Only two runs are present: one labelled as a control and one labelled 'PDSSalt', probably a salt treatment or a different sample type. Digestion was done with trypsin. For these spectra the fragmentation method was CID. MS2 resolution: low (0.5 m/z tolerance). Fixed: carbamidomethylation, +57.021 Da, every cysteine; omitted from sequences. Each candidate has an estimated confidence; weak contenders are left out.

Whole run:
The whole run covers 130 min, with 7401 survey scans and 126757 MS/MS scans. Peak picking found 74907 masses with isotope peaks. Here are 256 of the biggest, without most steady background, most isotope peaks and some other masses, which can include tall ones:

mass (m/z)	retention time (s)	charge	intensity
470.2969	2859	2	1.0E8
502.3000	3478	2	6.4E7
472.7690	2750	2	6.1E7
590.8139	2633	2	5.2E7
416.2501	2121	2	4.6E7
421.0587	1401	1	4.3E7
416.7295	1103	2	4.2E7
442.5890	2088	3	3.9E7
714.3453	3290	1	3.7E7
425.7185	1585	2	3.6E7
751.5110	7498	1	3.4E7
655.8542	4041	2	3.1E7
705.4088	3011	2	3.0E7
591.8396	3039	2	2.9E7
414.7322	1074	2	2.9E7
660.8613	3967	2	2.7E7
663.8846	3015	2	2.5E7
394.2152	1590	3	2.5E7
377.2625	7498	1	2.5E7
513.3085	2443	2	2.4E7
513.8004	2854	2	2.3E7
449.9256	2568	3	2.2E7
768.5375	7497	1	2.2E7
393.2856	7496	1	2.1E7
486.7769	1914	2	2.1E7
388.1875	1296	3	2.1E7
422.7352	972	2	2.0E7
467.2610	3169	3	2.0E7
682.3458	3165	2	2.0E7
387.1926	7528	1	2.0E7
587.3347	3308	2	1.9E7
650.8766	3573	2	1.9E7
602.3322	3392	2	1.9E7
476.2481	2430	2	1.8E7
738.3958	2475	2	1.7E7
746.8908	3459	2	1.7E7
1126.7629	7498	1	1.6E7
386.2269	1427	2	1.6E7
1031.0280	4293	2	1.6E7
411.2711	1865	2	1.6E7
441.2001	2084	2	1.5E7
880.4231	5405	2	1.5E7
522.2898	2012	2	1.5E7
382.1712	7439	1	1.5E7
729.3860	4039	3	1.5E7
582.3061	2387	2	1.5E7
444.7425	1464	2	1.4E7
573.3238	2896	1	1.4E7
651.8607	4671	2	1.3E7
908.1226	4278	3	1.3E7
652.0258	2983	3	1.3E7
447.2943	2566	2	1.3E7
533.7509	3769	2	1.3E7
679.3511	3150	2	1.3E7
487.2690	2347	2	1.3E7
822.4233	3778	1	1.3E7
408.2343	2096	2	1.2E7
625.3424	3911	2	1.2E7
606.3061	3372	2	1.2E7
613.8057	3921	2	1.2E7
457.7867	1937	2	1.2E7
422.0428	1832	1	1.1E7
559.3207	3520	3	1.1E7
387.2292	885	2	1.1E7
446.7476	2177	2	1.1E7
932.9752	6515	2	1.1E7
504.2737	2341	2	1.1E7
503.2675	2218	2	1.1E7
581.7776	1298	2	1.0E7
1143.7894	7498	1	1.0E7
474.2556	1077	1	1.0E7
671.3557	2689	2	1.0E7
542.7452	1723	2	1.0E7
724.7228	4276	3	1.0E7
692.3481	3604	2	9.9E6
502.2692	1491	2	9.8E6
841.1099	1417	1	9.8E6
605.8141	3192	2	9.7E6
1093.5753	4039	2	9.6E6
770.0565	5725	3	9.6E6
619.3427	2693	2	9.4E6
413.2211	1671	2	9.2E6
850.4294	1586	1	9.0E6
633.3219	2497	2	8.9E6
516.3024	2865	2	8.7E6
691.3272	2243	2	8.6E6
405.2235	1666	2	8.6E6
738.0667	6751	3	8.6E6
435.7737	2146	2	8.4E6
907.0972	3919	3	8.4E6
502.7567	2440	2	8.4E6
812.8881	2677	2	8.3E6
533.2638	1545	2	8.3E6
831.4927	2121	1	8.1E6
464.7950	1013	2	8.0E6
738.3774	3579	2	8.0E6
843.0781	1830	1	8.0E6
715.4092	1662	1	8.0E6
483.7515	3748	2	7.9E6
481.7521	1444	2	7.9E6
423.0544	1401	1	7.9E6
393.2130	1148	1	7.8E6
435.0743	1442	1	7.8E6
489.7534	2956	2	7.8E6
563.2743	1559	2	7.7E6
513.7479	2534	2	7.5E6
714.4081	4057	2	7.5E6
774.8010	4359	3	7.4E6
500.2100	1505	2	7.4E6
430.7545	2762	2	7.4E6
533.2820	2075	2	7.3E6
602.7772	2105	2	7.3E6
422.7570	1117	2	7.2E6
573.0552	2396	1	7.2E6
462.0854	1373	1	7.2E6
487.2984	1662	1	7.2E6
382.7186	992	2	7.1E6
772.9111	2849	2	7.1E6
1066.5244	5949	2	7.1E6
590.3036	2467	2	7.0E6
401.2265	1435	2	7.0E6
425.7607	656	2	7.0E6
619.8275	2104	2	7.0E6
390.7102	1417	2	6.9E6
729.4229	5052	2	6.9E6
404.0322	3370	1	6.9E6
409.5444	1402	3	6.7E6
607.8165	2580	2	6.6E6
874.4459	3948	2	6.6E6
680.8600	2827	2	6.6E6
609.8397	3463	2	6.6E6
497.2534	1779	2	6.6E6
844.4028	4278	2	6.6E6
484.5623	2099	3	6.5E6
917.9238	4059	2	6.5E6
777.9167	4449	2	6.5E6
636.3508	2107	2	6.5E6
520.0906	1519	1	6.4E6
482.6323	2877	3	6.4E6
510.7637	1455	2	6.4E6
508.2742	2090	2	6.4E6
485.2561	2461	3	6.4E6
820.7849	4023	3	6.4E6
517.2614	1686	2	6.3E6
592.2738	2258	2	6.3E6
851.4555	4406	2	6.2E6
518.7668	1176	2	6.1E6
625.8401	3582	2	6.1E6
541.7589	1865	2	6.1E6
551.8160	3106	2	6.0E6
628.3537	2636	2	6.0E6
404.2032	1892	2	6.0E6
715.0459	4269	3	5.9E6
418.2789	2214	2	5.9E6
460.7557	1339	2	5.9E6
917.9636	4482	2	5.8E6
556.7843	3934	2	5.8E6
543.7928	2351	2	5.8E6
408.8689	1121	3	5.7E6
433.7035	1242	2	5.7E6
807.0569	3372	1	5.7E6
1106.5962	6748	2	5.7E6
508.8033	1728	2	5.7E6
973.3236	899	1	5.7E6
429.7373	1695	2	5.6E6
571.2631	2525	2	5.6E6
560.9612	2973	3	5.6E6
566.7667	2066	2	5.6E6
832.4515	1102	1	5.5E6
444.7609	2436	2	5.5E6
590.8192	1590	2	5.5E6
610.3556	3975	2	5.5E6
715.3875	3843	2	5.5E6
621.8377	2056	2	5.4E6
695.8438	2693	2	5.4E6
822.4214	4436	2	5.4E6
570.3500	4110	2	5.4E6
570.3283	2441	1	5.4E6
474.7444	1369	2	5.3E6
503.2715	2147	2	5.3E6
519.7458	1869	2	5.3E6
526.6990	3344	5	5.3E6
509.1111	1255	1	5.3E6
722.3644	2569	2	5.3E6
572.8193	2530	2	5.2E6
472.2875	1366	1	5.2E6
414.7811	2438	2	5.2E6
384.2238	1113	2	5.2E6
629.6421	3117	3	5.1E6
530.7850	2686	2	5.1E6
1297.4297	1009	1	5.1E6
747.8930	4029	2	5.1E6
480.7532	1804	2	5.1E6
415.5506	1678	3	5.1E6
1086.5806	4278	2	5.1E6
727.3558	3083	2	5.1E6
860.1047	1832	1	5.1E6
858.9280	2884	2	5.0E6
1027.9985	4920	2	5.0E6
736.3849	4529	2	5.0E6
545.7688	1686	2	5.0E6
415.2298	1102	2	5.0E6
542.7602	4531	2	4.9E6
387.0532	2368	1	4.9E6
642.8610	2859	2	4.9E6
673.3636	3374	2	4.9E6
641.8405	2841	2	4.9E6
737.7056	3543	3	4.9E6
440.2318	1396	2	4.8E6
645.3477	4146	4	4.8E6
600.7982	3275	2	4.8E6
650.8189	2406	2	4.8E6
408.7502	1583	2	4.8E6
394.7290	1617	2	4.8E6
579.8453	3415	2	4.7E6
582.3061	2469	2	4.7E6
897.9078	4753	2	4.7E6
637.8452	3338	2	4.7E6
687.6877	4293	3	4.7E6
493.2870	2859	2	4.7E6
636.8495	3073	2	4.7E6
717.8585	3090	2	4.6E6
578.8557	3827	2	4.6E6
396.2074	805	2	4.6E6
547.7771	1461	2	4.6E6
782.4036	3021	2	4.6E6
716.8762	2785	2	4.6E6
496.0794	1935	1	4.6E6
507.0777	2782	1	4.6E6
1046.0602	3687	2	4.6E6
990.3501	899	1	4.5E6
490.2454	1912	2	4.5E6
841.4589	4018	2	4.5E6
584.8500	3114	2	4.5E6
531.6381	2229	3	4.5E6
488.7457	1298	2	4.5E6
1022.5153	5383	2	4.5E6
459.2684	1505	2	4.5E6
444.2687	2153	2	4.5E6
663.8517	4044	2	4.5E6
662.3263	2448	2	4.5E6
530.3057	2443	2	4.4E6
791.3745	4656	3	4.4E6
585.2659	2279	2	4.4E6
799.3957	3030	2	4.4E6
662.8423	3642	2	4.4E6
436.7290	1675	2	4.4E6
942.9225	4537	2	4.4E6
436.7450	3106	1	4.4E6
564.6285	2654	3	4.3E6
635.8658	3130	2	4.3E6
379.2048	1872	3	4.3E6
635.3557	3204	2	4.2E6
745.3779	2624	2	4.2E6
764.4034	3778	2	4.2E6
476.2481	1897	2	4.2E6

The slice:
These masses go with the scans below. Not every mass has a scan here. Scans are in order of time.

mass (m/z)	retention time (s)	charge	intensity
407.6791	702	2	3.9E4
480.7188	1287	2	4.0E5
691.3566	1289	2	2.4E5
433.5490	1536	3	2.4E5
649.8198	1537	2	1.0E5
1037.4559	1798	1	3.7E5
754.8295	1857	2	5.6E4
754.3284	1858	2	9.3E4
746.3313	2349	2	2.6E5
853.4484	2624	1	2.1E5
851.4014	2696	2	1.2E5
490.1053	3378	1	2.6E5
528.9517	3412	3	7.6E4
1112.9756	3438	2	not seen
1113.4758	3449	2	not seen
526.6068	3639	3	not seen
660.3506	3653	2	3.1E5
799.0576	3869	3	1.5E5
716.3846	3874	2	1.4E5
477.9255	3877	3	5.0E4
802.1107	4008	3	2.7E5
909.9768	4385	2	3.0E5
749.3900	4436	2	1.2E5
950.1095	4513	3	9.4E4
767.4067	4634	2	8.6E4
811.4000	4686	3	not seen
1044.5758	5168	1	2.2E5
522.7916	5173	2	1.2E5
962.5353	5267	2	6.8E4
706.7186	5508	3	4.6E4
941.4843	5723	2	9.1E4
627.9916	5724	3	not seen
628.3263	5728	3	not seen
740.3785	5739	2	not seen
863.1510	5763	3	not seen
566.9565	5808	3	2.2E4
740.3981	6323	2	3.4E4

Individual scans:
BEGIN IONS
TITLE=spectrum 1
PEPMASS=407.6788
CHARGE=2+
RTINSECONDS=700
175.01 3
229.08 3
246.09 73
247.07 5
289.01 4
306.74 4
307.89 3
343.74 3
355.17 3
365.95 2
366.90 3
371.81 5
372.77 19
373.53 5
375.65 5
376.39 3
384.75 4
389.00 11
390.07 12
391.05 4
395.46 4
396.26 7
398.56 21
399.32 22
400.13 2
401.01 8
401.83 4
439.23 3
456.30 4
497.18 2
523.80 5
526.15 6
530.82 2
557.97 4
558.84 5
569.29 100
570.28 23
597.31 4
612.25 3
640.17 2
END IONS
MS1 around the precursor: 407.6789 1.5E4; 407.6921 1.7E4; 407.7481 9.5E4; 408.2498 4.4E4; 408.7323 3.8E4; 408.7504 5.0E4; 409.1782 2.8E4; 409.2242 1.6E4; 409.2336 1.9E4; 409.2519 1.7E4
Ion assignments: y1 +R (175.01), y3 +YT (439.23), y4 +S (526.15), y5 +A (597.31), b3 +CGA (289.01), b6 +SYT (640.17), precursor-H2O++ (398.56)
Best candidate: CGASYTR
Conf.: weak, 45%
Close rivals: other [weak, 55%]

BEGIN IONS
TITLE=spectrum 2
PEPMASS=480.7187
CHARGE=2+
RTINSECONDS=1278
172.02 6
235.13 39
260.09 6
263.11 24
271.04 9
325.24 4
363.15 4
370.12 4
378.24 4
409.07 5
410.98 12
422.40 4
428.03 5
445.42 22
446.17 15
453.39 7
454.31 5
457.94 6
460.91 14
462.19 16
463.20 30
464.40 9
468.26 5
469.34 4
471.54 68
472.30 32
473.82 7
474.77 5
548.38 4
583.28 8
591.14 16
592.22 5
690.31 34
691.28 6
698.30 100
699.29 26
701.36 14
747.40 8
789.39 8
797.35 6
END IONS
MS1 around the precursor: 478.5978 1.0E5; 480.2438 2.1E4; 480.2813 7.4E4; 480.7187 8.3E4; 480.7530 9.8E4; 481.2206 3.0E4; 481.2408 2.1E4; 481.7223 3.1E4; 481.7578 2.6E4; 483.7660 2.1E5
Ion assignments: y5 (583.28), y6 +D (698.30), y7 +V (797.35), b2 +YV (263.11), b3 +D (378.24), a2 (235.13), precursor-H2O++ (471.54), y6 iso1 (699.29)
Best candidate: YVDGSEYK
Conf.: weak, 50%
Close rivals: other [weak, 50%]

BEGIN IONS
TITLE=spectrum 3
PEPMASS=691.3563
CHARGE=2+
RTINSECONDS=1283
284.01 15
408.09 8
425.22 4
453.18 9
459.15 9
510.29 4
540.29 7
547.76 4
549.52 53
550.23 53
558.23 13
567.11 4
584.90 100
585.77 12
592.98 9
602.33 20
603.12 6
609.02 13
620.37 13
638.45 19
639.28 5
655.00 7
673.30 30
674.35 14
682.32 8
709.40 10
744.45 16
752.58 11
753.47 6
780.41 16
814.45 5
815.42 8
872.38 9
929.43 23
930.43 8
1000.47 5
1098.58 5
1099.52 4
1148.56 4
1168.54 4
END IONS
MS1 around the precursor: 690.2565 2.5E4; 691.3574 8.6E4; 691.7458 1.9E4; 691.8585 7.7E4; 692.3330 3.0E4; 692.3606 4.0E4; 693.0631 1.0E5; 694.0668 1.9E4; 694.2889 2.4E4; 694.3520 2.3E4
Ion assignments: y6 (602.33), y7 +A (673.30), y8 +A (744.45), y9 +A (815.42), y9++ (408.09), y10 +G (872.38), y11 +G (929.43), y12 +A (1000.47), y14 +PA (1168.54), y14++ (584.90), b6 (453.18), b7 +G (510.29), b9 +GA (638.45), b10 +A (709.40), b11 +A (780.41), b15 (1148.56), a6 (425.22), y15++ or b9-H2O (620.37), precursor-H2O++ (682.32), b9 iso1 (639.28), y7 iso1 (674.35)
Best candidate: AAAPAAGGAAAPAAESK
Conf.: very strong, 99%

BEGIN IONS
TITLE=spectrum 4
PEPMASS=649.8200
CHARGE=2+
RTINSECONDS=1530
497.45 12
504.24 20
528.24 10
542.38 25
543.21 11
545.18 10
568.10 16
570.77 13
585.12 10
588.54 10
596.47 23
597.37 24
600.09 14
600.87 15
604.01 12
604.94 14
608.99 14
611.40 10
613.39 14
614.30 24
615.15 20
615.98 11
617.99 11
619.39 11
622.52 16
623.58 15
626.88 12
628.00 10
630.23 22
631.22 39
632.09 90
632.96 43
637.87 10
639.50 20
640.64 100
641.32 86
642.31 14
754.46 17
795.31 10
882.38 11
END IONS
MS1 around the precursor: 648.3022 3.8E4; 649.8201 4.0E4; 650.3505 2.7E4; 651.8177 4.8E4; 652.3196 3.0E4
Ion assignments: y4 (504.24), y5 +H (641.32), y6 +L (754.46), y7 +Q (882.38), b5 (545.18), b7 +LH (795.31), precursor-H2O++ (640.64), y5 iso1 (642.31)
Best candidate: ASEEQLHELSR
Conf.: very strong, 99%

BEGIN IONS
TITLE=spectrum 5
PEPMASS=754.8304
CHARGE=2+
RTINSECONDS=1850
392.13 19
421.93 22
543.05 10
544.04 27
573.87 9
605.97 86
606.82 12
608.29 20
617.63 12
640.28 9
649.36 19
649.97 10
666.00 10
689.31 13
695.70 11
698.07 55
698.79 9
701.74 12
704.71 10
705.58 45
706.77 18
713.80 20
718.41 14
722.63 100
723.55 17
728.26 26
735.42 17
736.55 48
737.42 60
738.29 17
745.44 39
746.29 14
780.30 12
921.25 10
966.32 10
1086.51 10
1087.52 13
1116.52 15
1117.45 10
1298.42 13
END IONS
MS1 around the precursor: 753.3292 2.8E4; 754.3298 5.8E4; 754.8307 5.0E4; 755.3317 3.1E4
Ion assignments: y3 +CGR (392.13), y7 (780.30), y9 +GE (966.32), y12++ +SPM[+15.9949] (649.36), y13++ +P (698.07), b7 (728.26), b11 (1116.52), y11++ or y5 (605.97), precursor-H2O++ (745.44), b11 iso1 (1117.45)
Best candidate: IPSPM[+15.9949]GESSVDCGR via the M+1 peak
Conf.: moderate, 80%
Close rivals: other [very weak, 20%]

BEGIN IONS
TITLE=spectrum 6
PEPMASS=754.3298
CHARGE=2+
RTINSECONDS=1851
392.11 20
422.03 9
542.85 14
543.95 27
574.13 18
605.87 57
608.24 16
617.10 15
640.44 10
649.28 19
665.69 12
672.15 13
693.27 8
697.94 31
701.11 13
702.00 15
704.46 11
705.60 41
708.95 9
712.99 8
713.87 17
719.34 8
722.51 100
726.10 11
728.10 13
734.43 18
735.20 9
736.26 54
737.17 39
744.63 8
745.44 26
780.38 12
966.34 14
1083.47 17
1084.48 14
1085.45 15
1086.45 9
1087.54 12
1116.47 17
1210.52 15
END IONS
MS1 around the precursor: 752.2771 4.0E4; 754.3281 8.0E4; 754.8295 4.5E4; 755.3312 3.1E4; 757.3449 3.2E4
Ion assignments: y3 +CGR (392.11), y6 +SVD (693.27), y7 +S (780.38), y9 +GE (966.34), y11 +PM[+15.9949] (1210.52), y11++ (605.87), y12++ +S (649.28), y13++ +P (697.94), b7 (728.10), b11 (1116.47), precursor-H2O++ (745.44)
Best candidate: IPSPM[+15.9949]GESSVDCGR
Conf.: very strong, 99%

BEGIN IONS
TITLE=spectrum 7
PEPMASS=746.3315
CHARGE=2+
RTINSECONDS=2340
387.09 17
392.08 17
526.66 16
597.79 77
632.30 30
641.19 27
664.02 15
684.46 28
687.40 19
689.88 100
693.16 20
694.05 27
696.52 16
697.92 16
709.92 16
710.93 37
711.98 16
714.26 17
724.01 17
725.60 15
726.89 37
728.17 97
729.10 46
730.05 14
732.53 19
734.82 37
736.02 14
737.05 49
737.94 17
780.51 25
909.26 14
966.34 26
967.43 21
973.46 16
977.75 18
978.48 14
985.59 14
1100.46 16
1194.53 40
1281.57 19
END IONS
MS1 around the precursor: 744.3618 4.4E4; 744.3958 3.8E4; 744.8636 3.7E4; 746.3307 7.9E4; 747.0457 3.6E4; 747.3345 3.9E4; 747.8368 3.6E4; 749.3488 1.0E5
Against scan 6, this peptide measures about 16.00 Da lighter. Recurring here: scan 6's y3, y6, y7 and y9. Moved by the same mass, divided by the ion's charge: scan 6's b11 to 1100.46, y11 to 1194.53, y11++ to 597.79, y12++ to 641.19, y13++ to 689.88.
Ion assignments: y3 +CGR (392.08), y6 +SVD (693.16), y7 +S (780.51), y8 +E (909.26), y9 +G (966.34), y11 +PM (1194.53), y11++ (597.79), y12 +S (1281.57), y12++ (641.19), y13++ +P (689.88), b10 (985.59), b11 +D (1100.46), precursor-H2O++ (737.05)
Best candidate: IPSPMGESSVDCGR
Conf.: very strong, 99%

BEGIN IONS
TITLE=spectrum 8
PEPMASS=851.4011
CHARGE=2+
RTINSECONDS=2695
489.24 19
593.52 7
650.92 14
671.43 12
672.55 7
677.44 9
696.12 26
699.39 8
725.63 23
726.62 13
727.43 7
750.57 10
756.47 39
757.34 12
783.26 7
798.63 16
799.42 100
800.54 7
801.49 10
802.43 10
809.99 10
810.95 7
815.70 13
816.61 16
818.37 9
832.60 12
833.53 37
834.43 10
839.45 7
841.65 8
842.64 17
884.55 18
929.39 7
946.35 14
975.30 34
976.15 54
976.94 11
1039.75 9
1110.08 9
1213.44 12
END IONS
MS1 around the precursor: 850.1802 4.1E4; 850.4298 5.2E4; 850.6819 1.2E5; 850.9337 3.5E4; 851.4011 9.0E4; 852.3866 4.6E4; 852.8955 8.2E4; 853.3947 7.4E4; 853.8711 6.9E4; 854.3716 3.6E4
Ion assignments: y5 (489.24), y7 +PI (699.39), y8 +G (756.47), y9 +Q (884.55), y15++ (750.57), b8 (818.37), b9 +Q (946.35), b12 +GPI (1213.44), b9-NH3 (929.39), precursor-H2O++ (842.64), y8 iso1 (757.34)
Best candidate: DSGGNCNLQGPIGGSIR
Conf.: strong, 90%

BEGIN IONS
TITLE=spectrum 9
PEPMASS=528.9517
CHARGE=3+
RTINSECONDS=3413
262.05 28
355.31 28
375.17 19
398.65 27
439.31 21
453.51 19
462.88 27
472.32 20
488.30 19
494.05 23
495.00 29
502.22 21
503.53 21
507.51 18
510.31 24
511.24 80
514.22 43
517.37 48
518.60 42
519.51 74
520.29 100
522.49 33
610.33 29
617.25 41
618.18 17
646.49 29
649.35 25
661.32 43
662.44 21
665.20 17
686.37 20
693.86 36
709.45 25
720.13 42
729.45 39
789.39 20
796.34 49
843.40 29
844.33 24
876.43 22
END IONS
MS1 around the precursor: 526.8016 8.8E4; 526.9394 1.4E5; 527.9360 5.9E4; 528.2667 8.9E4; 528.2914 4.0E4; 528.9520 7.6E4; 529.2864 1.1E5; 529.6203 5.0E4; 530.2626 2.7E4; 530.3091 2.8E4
Ion assignments: y4 (514.22), y5 +F (661.32), y6 +Q (789.39), y7 +S (876.43), y8++ +V (488.30), y12++ (693.86), b6 (610.33), b7 +V (709.45), b7++ (355.31), b8 +S (796.34), b8++ (398.65), b9++ +Q (462.88), b12++ +FGY (646.49), b13++ +F (720.13), y5 iso1 (662.44)
Best candidate: KAPVVDVSQFGYFK
Conf.: very strong, 99%

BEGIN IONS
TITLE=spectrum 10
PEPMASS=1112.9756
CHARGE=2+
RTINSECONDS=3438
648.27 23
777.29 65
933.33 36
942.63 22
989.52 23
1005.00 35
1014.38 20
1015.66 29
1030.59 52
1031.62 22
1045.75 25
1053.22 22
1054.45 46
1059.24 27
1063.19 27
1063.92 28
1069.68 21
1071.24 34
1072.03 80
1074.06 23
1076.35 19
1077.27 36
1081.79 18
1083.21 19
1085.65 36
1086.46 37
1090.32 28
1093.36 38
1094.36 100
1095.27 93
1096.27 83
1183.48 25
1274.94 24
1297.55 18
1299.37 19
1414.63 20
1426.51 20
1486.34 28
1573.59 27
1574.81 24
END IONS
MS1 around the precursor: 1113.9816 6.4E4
Ion assignments: y6 (648.27), y7 +E (777.29), y9 +GV (933.33), y11 +SY (1183.48), y12 +N (1297.55), y13 +E (1426.51), y14 +F (1573.59), a8 (1014.38)
Best candidate: YQSCLFENSYGVEATDEGR
Conf.: very strong, 99%

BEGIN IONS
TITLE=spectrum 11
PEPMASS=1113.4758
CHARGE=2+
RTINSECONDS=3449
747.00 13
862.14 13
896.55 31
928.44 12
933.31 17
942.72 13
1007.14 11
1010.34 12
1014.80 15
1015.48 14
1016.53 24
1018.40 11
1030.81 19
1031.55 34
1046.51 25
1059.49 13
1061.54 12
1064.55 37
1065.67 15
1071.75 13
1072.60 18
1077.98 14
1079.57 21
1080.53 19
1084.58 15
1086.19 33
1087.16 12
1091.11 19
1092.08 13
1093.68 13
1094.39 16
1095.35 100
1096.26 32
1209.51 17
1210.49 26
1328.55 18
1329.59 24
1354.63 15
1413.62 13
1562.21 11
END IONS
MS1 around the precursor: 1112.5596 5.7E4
Ion assignments: y9 (933.31), y18++ (1031.55), b7 (928.44)
Best candidate: YQSCLFENSYGVEATDEGR via the M+1 peak
Conf.: weak, 60%
Close rivals: other [weak, 40%]

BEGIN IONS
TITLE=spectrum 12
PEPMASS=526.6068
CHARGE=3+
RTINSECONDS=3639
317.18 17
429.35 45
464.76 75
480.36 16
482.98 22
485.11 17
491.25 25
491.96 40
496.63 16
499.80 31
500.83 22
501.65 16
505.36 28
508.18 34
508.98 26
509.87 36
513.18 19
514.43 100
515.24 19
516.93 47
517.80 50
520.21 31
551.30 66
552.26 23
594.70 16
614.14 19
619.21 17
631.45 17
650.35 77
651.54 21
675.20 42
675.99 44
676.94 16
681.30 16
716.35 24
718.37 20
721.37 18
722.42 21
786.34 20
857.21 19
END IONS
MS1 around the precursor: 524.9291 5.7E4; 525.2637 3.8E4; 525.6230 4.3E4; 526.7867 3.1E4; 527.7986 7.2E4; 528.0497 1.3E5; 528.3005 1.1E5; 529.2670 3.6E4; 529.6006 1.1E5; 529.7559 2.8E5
Ion assignments: y3 +GLK (317.18), y5 +YA (551.30), y6 +V (650.35), y7 +A (721.37), y10++ +GDA (482.98), b5 (614.14), b7 +GD (786.34), b8 +A (857.21), b8++ (429.35), b9++ +A (464.76), b10++ +V (514.43), b12++ +YA (631.45), b14++ +GL (716.35), b10-H2O++ (505.36), y5 iso1 (552.26), y6 iso1 (651.54)
Best candidate: IEEELGDAAVYAGLK
Conf.: very strong, 99%

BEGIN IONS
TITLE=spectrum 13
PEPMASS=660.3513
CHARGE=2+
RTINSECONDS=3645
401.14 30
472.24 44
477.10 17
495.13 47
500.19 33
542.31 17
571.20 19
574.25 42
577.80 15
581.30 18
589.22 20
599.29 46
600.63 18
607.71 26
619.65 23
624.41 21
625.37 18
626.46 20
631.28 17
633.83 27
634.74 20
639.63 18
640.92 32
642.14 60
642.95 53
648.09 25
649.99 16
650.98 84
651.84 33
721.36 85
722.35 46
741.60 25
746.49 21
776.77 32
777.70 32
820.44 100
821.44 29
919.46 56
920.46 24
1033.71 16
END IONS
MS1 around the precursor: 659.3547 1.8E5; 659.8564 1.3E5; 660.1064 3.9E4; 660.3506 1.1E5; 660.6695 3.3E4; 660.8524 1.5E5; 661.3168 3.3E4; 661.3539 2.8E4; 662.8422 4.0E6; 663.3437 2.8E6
Ion assignments: y5 (574.25), y6 +F (721.36), y7 +V (820.44), y8 +V (919.46), b4 (401.14), b5 +V (500.19), b6 +V (599.29), b7 +F (746.49), a5 (472.24), b6-H2O or y10++ (581.30), precursor-H2O++ (650.98), y6 iso1 (722.35), y7 iso1 (821.44), y8 iso1 (920.46)
Best candidate: TGEIVVFNIDGR
Conf.: strong, 90%

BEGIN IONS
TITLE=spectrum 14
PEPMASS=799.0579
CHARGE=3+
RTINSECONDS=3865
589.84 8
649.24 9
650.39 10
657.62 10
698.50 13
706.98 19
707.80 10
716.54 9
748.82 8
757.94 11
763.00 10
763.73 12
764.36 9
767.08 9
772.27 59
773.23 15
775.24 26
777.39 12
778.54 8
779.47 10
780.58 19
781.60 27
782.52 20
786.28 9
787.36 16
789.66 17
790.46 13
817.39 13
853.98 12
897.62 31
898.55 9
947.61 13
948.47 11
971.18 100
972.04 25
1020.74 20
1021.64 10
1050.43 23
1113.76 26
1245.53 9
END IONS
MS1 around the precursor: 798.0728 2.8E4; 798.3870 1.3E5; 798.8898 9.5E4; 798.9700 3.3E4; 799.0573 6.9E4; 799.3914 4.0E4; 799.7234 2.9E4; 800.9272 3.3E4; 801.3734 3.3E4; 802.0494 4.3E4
Ion assignments: y9 (1050.43), y10++ +K (589.84), y16++ (853.98), y17++ +S (897.62), y18++ +F (971.18), y19++ +V (1020.74), y21++ +DA (1113.76), y22+++ +P (775.24)
Best candidate: APDAVFSTAATALKPDDAFDTNR via the M+1 peak
Conf.: strong, 90%

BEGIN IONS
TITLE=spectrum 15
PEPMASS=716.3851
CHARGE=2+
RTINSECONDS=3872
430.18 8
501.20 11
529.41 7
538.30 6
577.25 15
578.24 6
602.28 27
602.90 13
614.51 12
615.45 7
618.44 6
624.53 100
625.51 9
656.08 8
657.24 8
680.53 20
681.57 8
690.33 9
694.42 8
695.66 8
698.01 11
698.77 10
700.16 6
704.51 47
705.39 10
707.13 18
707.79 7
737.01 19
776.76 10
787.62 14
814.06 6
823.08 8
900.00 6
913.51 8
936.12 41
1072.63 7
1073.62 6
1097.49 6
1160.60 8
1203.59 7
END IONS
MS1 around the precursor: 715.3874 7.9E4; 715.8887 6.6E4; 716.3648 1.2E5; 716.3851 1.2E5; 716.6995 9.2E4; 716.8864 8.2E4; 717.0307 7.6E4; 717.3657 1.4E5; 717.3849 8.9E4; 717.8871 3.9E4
Ion assignments: y4 (430.18), y6 +LA (614.51), y11 (1160.60), b11-H2O (1097.49), y5 or b5-H2O (501.20), precursor-H2O++ (707.13), y6 iso1 (615.45)
Best candidate: ATVSCADILALAAR
Conf.: very strong, 99%

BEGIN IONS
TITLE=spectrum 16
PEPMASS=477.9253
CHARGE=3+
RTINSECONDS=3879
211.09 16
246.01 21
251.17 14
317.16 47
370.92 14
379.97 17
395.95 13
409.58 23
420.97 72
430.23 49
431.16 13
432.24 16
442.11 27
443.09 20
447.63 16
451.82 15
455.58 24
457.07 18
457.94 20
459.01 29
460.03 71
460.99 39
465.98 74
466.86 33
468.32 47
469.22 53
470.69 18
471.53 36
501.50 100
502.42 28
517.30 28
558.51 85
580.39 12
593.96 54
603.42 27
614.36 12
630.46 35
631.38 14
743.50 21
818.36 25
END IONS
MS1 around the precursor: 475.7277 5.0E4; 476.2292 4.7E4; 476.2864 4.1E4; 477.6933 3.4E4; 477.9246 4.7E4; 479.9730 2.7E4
Ion assignments: y2 +AR (246.01), y3 +A (317.16), y4 +L (430.23), y5++ +A (251.17), y6 +L (614.36), y12++ (630.46), b8 (818.36), b8++ (409.58), b9++ +L (465.98), b11++ +AL (558.51), b12++ +A (593.96), b10++ or y5 (501.50), y4 iso1 (431.16)
Best candidate: ATVSCADILALAAR
Conf.: very strong, 99%

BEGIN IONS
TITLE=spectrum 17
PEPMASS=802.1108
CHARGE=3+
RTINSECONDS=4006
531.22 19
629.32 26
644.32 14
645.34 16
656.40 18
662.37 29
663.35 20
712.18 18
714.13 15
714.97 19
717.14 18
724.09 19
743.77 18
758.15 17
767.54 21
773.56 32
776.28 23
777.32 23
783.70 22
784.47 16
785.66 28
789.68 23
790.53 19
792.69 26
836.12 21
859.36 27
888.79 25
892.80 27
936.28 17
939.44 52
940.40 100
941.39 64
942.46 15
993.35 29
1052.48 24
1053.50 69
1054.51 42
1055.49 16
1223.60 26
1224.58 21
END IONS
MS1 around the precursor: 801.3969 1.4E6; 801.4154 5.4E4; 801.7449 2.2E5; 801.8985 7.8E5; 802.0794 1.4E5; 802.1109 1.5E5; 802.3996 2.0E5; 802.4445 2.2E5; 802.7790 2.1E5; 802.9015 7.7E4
Ion assignments: y5 (629.32), y7 +TE (859.36), y12++ (656.40), y18++ (939.44), b14++ (724.09), b15++ +V (773.56), b17++ +TE (888.79), b14-H2O++ (714.97)
Best candidate: LRQEILAVLGPNAAVTEPDLER
Conf.: strong, 90%

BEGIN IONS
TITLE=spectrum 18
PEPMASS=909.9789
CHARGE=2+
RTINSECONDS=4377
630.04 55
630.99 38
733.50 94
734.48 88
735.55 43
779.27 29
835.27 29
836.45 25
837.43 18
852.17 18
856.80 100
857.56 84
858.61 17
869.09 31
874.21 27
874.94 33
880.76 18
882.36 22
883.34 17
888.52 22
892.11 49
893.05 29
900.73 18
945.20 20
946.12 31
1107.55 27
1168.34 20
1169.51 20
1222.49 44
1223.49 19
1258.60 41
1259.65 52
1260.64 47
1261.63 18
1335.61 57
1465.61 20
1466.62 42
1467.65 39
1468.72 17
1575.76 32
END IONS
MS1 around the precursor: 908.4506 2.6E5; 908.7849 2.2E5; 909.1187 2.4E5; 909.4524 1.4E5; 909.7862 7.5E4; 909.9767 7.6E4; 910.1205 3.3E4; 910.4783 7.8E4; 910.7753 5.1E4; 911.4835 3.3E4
Ion assignments: y10 (1107.55), y11 +D (1222.49), y12 +L (1335.61), b15 (1575.76), b12-H2O (1258.60), precursor-H2O++ (900.73), y11 iso1 (1223.49)
Best candidate: LGSLILDTNDFSGEIPK
Conf.: strong, 90%

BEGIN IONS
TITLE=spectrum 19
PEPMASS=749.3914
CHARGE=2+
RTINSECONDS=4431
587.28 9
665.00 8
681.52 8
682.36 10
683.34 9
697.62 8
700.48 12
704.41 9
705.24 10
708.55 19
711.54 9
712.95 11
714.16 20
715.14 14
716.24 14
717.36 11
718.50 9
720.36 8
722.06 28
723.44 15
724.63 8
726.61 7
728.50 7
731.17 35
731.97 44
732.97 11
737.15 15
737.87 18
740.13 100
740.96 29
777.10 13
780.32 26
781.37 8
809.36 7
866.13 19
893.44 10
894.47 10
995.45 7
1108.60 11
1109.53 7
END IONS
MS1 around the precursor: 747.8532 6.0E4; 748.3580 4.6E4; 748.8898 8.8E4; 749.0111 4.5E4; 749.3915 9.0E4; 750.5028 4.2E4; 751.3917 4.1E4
Ion assignments: y6 (780.32), y7 +L (893.44), y9 +NT (1108.60), b5-NH3 (587.28), precursor-H2O++ (740.13), y6 iso1 (781.37), y9 iso1 (1109.53)
Best candidate: QFLNTLDTELFR via the M+1 peak
Conf.: moderate, 75%
Close rivals: other [very weak, 25%]

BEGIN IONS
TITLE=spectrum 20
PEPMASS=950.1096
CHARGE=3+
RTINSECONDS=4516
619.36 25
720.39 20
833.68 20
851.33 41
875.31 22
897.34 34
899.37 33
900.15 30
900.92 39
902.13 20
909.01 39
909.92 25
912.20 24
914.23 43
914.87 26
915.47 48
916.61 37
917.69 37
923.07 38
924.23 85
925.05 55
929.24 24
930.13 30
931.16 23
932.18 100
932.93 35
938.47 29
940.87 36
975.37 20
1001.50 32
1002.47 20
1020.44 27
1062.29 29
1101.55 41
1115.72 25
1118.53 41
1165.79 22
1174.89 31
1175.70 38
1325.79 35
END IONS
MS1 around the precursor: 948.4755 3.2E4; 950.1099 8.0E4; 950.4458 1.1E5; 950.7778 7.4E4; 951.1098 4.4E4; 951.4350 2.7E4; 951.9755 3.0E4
Ion assignments: y5 (619.36), y6 +T (720.39), y7 +M (851.33), y10 +NSL (1165.79), y17++ (924.23), y19++ +CD (1062.29), y20++ +L (1118.53), y21++ +L (1174.89), y23++ +WD (1325.79), b8 (1001.50), b16++ (899.37), b20++ (1115.72), b8 iso1 (1002.47)
Best candidate: PTWDLLCDPNHGGYGNSLMTYPAIR
Conf.: strong, 90%

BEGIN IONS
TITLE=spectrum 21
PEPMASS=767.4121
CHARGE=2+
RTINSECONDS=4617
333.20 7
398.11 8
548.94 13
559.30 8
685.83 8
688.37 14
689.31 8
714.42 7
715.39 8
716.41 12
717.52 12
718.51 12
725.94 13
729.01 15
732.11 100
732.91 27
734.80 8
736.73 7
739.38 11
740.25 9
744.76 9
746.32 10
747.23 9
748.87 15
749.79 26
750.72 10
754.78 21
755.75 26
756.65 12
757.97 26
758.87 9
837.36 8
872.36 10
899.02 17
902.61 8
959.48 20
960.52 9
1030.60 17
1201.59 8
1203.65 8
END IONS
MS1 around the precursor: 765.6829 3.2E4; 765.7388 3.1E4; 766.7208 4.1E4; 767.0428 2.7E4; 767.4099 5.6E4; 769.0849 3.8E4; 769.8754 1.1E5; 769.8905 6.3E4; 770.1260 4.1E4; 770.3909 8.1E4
Ion assignments: y3 +GEK (333.20), y5 +LI (559.30), y6 +E (688.37), y8 +AL (872.36), y9 +S (959.48), y10 +A (1030.60), b11 (1201.59), b7-H2O (715.39), b7-NH3 (716.41), y6 iso1 (689.31), y9 iso1 (960.52)
Best candidate: LENFASALELIGEK
Conf.: very strong, 99%

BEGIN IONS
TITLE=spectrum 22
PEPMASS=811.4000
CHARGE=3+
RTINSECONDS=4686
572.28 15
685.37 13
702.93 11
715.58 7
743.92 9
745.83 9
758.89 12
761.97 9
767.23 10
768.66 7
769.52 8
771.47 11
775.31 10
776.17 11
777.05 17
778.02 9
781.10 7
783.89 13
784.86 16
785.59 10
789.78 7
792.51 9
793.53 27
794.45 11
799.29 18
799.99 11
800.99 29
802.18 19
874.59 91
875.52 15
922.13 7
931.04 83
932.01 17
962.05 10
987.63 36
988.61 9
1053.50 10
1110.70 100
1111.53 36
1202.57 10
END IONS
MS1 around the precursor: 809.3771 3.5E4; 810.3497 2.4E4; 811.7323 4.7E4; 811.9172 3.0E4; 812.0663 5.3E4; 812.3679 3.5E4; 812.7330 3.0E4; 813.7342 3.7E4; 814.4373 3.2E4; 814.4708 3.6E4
Ion assignments: y12++ (715.58), y13++ +G (743.92), y14++ +N (800.99), y15++ +F (874.59), y16++ +L (931.04), y17++ +L (987.63), y18++ +M (1053.50), y19++ +D (1110.70), b5 (572.28), b6 +L (685.37), y16-H2O++ (922.13)
Best candidate: VIDMLLFNGMEELN[+0.9840]NITEHAK
Conf.: very weak, 30%
Close rivals: VIDMLLFN[+0.9840]GMEELNNITEHAK [very weak, 30%]; VIDMLLFNGMEELNN[+0.9840]ITEHAK [very weak, 25%]; other [very weak, 15%]

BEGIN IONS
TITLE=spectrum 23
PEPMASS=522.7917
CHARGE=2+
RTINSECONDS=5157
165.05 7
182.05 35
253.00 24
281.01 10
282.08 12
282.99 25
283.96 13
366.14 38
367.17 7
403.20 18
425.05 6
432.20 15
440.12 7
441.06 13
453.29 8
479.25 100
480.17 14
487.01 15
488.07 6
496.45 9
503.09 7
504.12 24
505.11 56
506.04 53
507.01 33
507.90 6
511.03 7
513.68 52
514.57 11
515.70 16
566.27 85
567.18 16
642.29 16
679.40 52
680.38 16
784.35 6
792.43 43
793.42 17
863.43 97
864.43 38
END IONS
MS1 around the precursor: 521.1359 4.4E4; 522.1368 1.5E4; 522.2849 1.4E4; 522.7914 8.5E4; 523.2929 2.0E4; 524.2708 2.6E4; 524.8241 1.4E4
Ion assignments: y1 +Y (182.05), y2 +A (253.00), y3 +L (366.14), y4 +L (479.25), y5 +Y (642.29), y7 +AA (784.35), b4 (403.20), b5 +Y (566.27), b6 +L (679.40), b7 +L (792.43), b8 +A (863.43), y1-NH3 (165.05), precursor-H2O++ (513.68), y3 iso1 (367.17), y4 iso1 (480.17), b5 iso1 (567.18), b6 iso1 (680.38), b7 iso1 (793.42), b8 iso1 (864.43)
Best candidate: FIAAYLLAY
Conf.: very strong, 99%

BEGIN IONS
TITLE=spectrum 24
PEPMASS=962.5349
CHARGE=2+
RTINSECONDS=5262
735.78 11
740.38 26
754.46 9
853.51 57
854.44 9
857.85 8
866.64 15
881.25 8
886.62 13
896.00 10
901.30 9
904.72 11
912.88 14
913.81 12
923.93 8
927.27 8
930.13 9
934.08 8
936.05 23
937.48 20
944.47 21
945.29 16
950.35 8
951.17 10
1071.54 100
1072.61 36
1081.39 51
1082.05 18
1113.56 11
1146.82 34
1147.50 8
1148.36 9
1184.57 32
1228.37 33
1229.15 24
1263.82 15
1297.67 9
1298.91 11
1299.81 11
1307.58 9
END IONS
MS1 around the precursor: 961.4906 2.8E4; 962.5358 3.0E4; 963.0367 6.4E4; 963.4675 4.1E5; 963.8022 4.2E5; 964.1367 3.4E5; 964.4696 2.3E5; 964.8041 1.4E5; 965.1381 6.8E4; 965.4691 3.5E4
Ion assignments: y10 (1071.54), y11 +L (1184.57), y12 +L (1297.67), y17++ (927.27), b7 (740.38), b8 +L (853.51), b9 +P (950.35), b8 iso1 (854.44), y10 iso1 (1072.61)
Best candidate: AVIDEVLLPLNLDDIGSK
Conf.: strong, 90%

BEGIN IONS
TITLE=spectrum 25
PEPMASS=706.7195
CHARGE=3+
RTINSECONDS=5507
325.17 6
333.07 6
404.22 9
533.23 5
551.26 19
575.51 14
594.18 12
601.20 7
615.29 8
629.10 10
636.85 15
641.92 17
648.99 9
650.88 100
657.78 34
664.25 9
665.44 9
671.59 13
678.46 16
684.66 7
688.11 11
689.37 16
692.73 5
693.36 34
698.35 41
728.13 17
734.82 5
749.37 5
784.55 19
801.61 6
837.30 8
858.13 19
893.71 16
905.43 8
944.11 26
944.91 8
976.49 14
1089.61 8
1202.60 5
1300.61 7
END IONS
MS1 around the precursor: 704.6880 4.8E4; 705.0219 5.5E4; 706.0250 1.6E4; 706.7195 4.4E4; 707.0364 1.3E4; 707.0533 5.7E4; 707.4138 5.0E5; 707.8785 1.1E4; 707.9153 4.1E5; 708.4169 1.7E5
Ion assignments: y3 +TGR (333.07), y4 +A (404.22), y5 +F (551.26), y6 +L (664.25), b13++ (678.46), b14++ +V (728.13), b15++ +L (784.55), b16++ +F (858.13), b17++ +A (893.71), b18++ +T (944.11), y5-H2O (533.23), y13-H2O++ (693.36), b7-NH3 (698.35), b12++ or y12-H2O++ (629.10)
Best candidate: VVTDKGDELIADVVLFATGR
Conf.: strong, 90%

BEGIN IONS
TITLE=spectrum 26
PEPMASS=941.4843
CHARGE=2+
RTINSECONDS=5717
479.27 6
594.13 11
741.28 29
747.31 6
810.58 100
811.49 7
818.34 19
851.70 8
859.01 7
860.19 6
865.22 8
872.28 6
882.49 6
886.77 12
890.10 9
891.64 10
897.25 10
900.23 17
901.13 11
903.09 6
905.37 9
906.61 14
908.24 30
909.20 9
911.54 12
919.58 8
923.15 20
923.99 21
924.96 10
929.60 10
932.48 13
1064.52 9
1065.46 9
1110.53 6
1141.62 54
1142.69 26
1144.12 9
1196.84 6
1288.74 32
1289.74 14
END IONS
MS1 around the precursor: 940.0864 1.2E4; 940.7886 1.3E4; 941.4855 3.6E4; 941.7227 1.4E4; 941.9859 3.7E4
Ion assignments: y7 (747.31), y8 +A (818.34), y11 +PLL (1141.62), y12 +F (1288.74), y15++ +PSF (810.58), b5 (594.13), b6 +F (741.28), b9 +PLL (1064.52), y16-H2O++ (859.01), precursor-H2O++ (932.48), y11 iso1 (1142.69), y12 iso1 (1289.74)
Best candidate: FDPSFFPLLAVEDVASK
Conf.: strong, 90%

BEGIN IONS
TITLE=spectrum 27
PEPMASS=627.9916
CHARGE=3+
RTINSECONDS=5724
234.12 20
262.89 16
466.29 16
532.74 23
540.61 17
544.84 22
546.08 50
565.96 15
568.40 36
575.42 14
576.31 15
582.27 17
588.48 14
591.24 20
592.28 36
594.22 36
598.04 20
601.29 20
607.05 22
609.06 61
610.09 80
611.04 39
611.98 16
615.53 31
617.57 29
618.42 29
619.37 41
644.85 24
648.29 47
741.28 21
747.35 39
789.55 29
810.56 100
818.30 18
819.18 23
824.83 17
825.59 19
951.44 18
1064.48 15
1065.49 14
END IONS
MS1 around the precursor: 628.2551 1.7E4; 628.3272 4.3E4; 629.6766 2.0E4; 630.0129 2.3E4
Same neutral mass as scan 26, in a different charge state and at about the same time. Shared peaks include that scan's b5, b6, b9, y7, y8 and y15++.
Ion assignments: y2 +SK (234.12), y6 (648.29), y7 +V (747.35), y8 +A (818.30), y9++ +L (466.29), y12++ +FPL (644.85), y15++ +PSF (810.56), b5 (594.22), b6 +F (741.28), b8 +PL (951.44), b9 +L (1064.48), b9++ (532.74), b10++ +A (568.40), b14++ (789.55), b15++ +A (824.83), b5-H2O (576.31), b11-H2O++ (609.06)
Best candidate: FDPSFFPLLAVEDVASK
Conf.: very strong, 99%

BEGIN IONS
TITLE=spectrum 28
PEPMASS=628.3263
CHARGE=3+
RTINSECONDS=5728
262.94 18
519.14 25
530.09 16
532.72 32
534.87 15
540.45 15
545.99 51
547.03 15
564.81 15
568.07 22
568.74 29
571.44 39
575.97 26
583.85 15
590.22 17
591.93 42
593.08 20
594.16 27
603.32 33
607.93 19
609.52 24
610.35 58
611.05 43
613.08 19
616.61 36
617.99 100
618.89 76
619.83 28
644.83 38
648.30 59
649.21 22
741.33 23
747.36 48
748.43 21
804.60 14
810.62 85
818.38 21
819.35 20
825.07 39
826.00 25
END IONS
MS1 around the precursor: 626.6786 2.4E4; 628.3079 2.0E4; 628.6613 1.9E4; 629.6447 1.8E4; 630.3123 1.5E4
Ion assignments: y5 (519.14), y6 +E (648.30), y7 +V (747.36), y8 +A (818.38), y11++ +PLL (571.44), y12++ +F (644.83), y15++ +PSF (810.62), b2 +FD (262.94), b5 +PSF (594.16), b6 +F (741.33), b9++ +PLL (532.72), b10++ +A (568.74), b11++ +V (617.99), b15++ (825.07), y6 iso1 (649.21), y7 iso1 (748.43)
Best candidate: FDPSFFPLLAVEDVASK via the M+1 peak
Conf.: strong, 90%

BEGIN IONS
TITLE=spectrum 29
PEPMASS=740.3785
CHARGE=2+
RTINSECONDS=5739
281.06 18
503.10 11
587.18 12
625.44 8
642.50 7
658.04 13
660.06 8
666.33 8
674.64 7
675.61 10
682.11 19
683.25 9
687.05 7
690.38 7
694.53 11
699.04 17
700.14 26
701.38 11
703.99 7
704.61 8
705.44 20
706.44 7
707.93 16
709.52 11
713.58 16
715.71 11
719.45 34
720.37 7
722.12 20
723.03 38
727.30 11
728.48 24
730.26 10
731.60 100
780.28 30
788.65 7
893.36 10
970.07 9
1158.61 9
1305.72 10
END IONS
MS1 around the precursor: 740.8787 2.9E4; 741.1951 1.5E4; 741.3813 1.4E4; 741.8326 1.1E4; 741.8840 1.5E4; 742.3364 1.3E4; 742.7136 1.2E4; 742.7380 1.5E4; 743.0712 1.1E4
Ion assignments: y6 (780.28), y7 +L (893.36), b5 (587.18), b6 +L (700.14), b10 (1158.61), precursor-H2O++ (731.60)
Best candidate: [-17.0265]-QFLNTLDTELFR
Conf.: moderate, 65%
Close rivals: TRETVLEGNASFR [very weak, 5%]; other [very weak, 30%]

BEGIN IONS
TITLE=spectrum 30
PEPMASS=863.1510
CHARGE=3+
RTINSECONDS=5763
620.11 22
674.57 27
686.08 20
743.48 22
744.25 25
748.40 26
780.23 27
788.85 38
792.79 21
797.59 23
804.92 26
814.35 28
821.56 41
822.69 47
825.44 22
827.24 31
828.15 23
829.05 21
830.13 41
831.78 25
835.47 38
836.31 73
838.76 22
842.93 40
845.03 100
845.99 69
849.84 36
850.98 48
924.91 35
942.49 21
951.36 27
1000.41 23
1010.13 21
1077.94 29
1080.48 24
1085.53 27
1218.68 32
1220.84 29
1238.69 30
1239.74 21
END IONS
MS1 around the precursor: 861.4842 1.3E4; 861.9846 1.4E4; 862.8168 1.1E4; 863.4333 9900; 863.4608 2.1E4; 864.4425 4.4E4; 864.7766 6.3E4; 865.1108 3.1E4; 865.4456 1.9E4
Ion assignments: none made
Best candidate: not identified

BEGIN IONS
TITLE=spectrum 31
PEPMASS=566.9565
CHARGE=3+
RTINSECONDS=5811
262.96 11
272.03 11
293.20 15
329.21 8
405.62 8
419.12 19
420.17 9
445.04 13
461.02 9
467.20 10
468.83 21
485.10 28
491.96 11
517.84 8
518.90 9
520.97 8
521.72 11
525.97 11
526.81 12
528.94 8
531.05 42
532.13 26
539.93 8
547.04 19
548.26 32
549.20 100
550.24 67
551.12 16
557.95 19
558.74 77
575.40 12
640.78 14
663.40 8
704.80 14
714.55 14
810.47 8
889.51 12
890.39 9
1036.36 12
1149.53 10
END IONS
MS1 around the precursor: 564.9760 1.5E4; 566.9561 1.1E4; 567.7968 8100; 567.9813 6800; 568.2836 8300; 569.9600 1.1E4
Ion assignments: y2 +PR (272.03), y3 +F (419.12), y5 +LM (663.40), y6++ +F (405.62), y8++ +LE (526.81), b8++ (445.04), b9 +F (1036.36), b9++ (518.90), b10 +L (1149.53), b11++ +M (640.78), b12++ +F (714.55), y8-H2O++ (517.84), b4 or y7-H2O++ (461.02), b10++ or y9-H2O++ (575.40)
Best candidate: FVDVADLEFLMFPR
Conf.: very strong, 99%

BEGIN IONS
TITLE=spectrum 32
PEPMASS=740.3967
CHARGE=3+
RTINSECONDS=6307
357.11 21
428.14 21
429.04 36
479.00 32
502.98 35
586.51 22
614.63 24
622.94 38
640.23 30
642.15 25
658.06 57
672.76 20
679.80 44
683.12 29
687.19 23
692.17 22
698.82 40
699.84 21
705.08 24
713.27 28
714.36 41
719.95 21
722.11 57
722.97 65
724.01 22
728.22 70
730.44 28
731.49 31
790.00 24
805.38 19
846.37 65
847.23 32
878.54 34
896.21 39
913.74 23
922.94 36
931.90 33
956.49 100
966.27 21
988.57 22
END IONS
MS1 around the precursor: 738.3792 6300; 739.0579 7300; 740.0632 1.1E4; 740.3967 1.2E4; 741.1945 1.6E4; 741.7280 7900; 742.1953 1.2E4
Ion assignments: y7 (730.44), y9 +PE (956.49), y9++ (479.00), y15++ (790.00), y16++ +L (846.37), y17++ +V (896.21), y18++ +A (931.90), b4 (357.11), b5 +A (428.14), b7 +VL (640.23), b13-H2O++ (622.94)
Best candidate: DGALAVLYSLASTPELAWAAAK via the M+1 peak
Conf.: moderate, 75%
Close rivals: other [very weak, 25%]

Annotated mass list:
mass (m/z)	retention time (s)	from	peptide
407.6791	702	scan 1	CGASYTR (only a guess)
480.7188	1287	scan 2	YVDGSEYK (uncertain)
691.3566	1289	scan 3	AAAPAAGGAAAPAAESK
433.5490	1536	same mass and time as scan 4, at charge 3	ASEEQLHELSR
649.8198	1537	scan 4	ASEEQLHELSR
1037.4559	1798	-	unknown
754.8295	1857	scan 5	IPSPM[+15.9949]GESSVDCGR via the M+1 peak (uncertain)
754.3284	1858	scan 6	IPSPM[+15.9949]GESSVDCGR
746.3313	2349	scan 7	IPSPMGESSVDCGR
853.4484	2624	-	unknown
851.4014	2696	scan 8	DSGGNCNLQGPIGGSIR
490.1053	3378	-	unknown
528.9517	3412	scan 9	KAPVVDVSQFGYFK
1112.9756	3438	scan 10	YQSCLFENSYGVEATDEGR
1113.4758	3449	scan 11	YQSCLFENSYGVEATDEGR via the M+1 peak (uncertain)
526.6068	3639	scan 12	IEEELGDAAVYAGLK
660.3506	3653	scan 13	TGEIVVFNIDGR
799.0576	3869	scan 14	APDAVFSTAATALKPDDAFDTNR via the M+1 peak
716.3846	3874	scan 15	ATVSCADILALAAR
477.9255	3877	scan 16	ATVSCADILALAAR
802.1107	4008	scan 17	LRQEILAVLGPNAAVTEPDLER
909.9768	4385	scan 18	LGSLILDTNDFSGEIPK
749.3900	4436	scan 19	QFLNTLDTELFR via the M+1 peak (uncertain)
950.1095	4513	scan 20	PTWDLLCDPNHGGYGNSLMTYPAIR
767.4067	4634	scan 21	LENFASALELIGEK
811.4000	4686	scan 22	VIDMLLFNGMEELN[+0.9840]NITEHAK (site uncertain)
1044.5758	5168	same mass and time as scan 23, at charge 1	FIAAYLLAY
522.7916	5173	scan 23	FIAAYLLAY
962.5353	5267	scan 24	AVIDEVLLPLNLDDIGSK
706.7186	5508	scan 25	VVTDKGDELIADVVLFATGR
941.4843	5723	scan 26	FDPSFFPLLAVEDVASK
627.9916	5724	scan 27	FDPSFFPLLAVEDVASK
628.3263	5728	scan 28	FDPSFFPLLAVEDVASK via the M+1 peak
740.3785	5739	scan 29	[-17.0265]-QFLNTLDTELFR (uncertain)
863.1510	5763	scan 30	unknown
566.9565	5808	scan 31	FVDVADLEFLMFPR
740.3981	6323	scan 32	DGALAVLYSLASTPELAWAAAK via the M+1 peak (uncertain)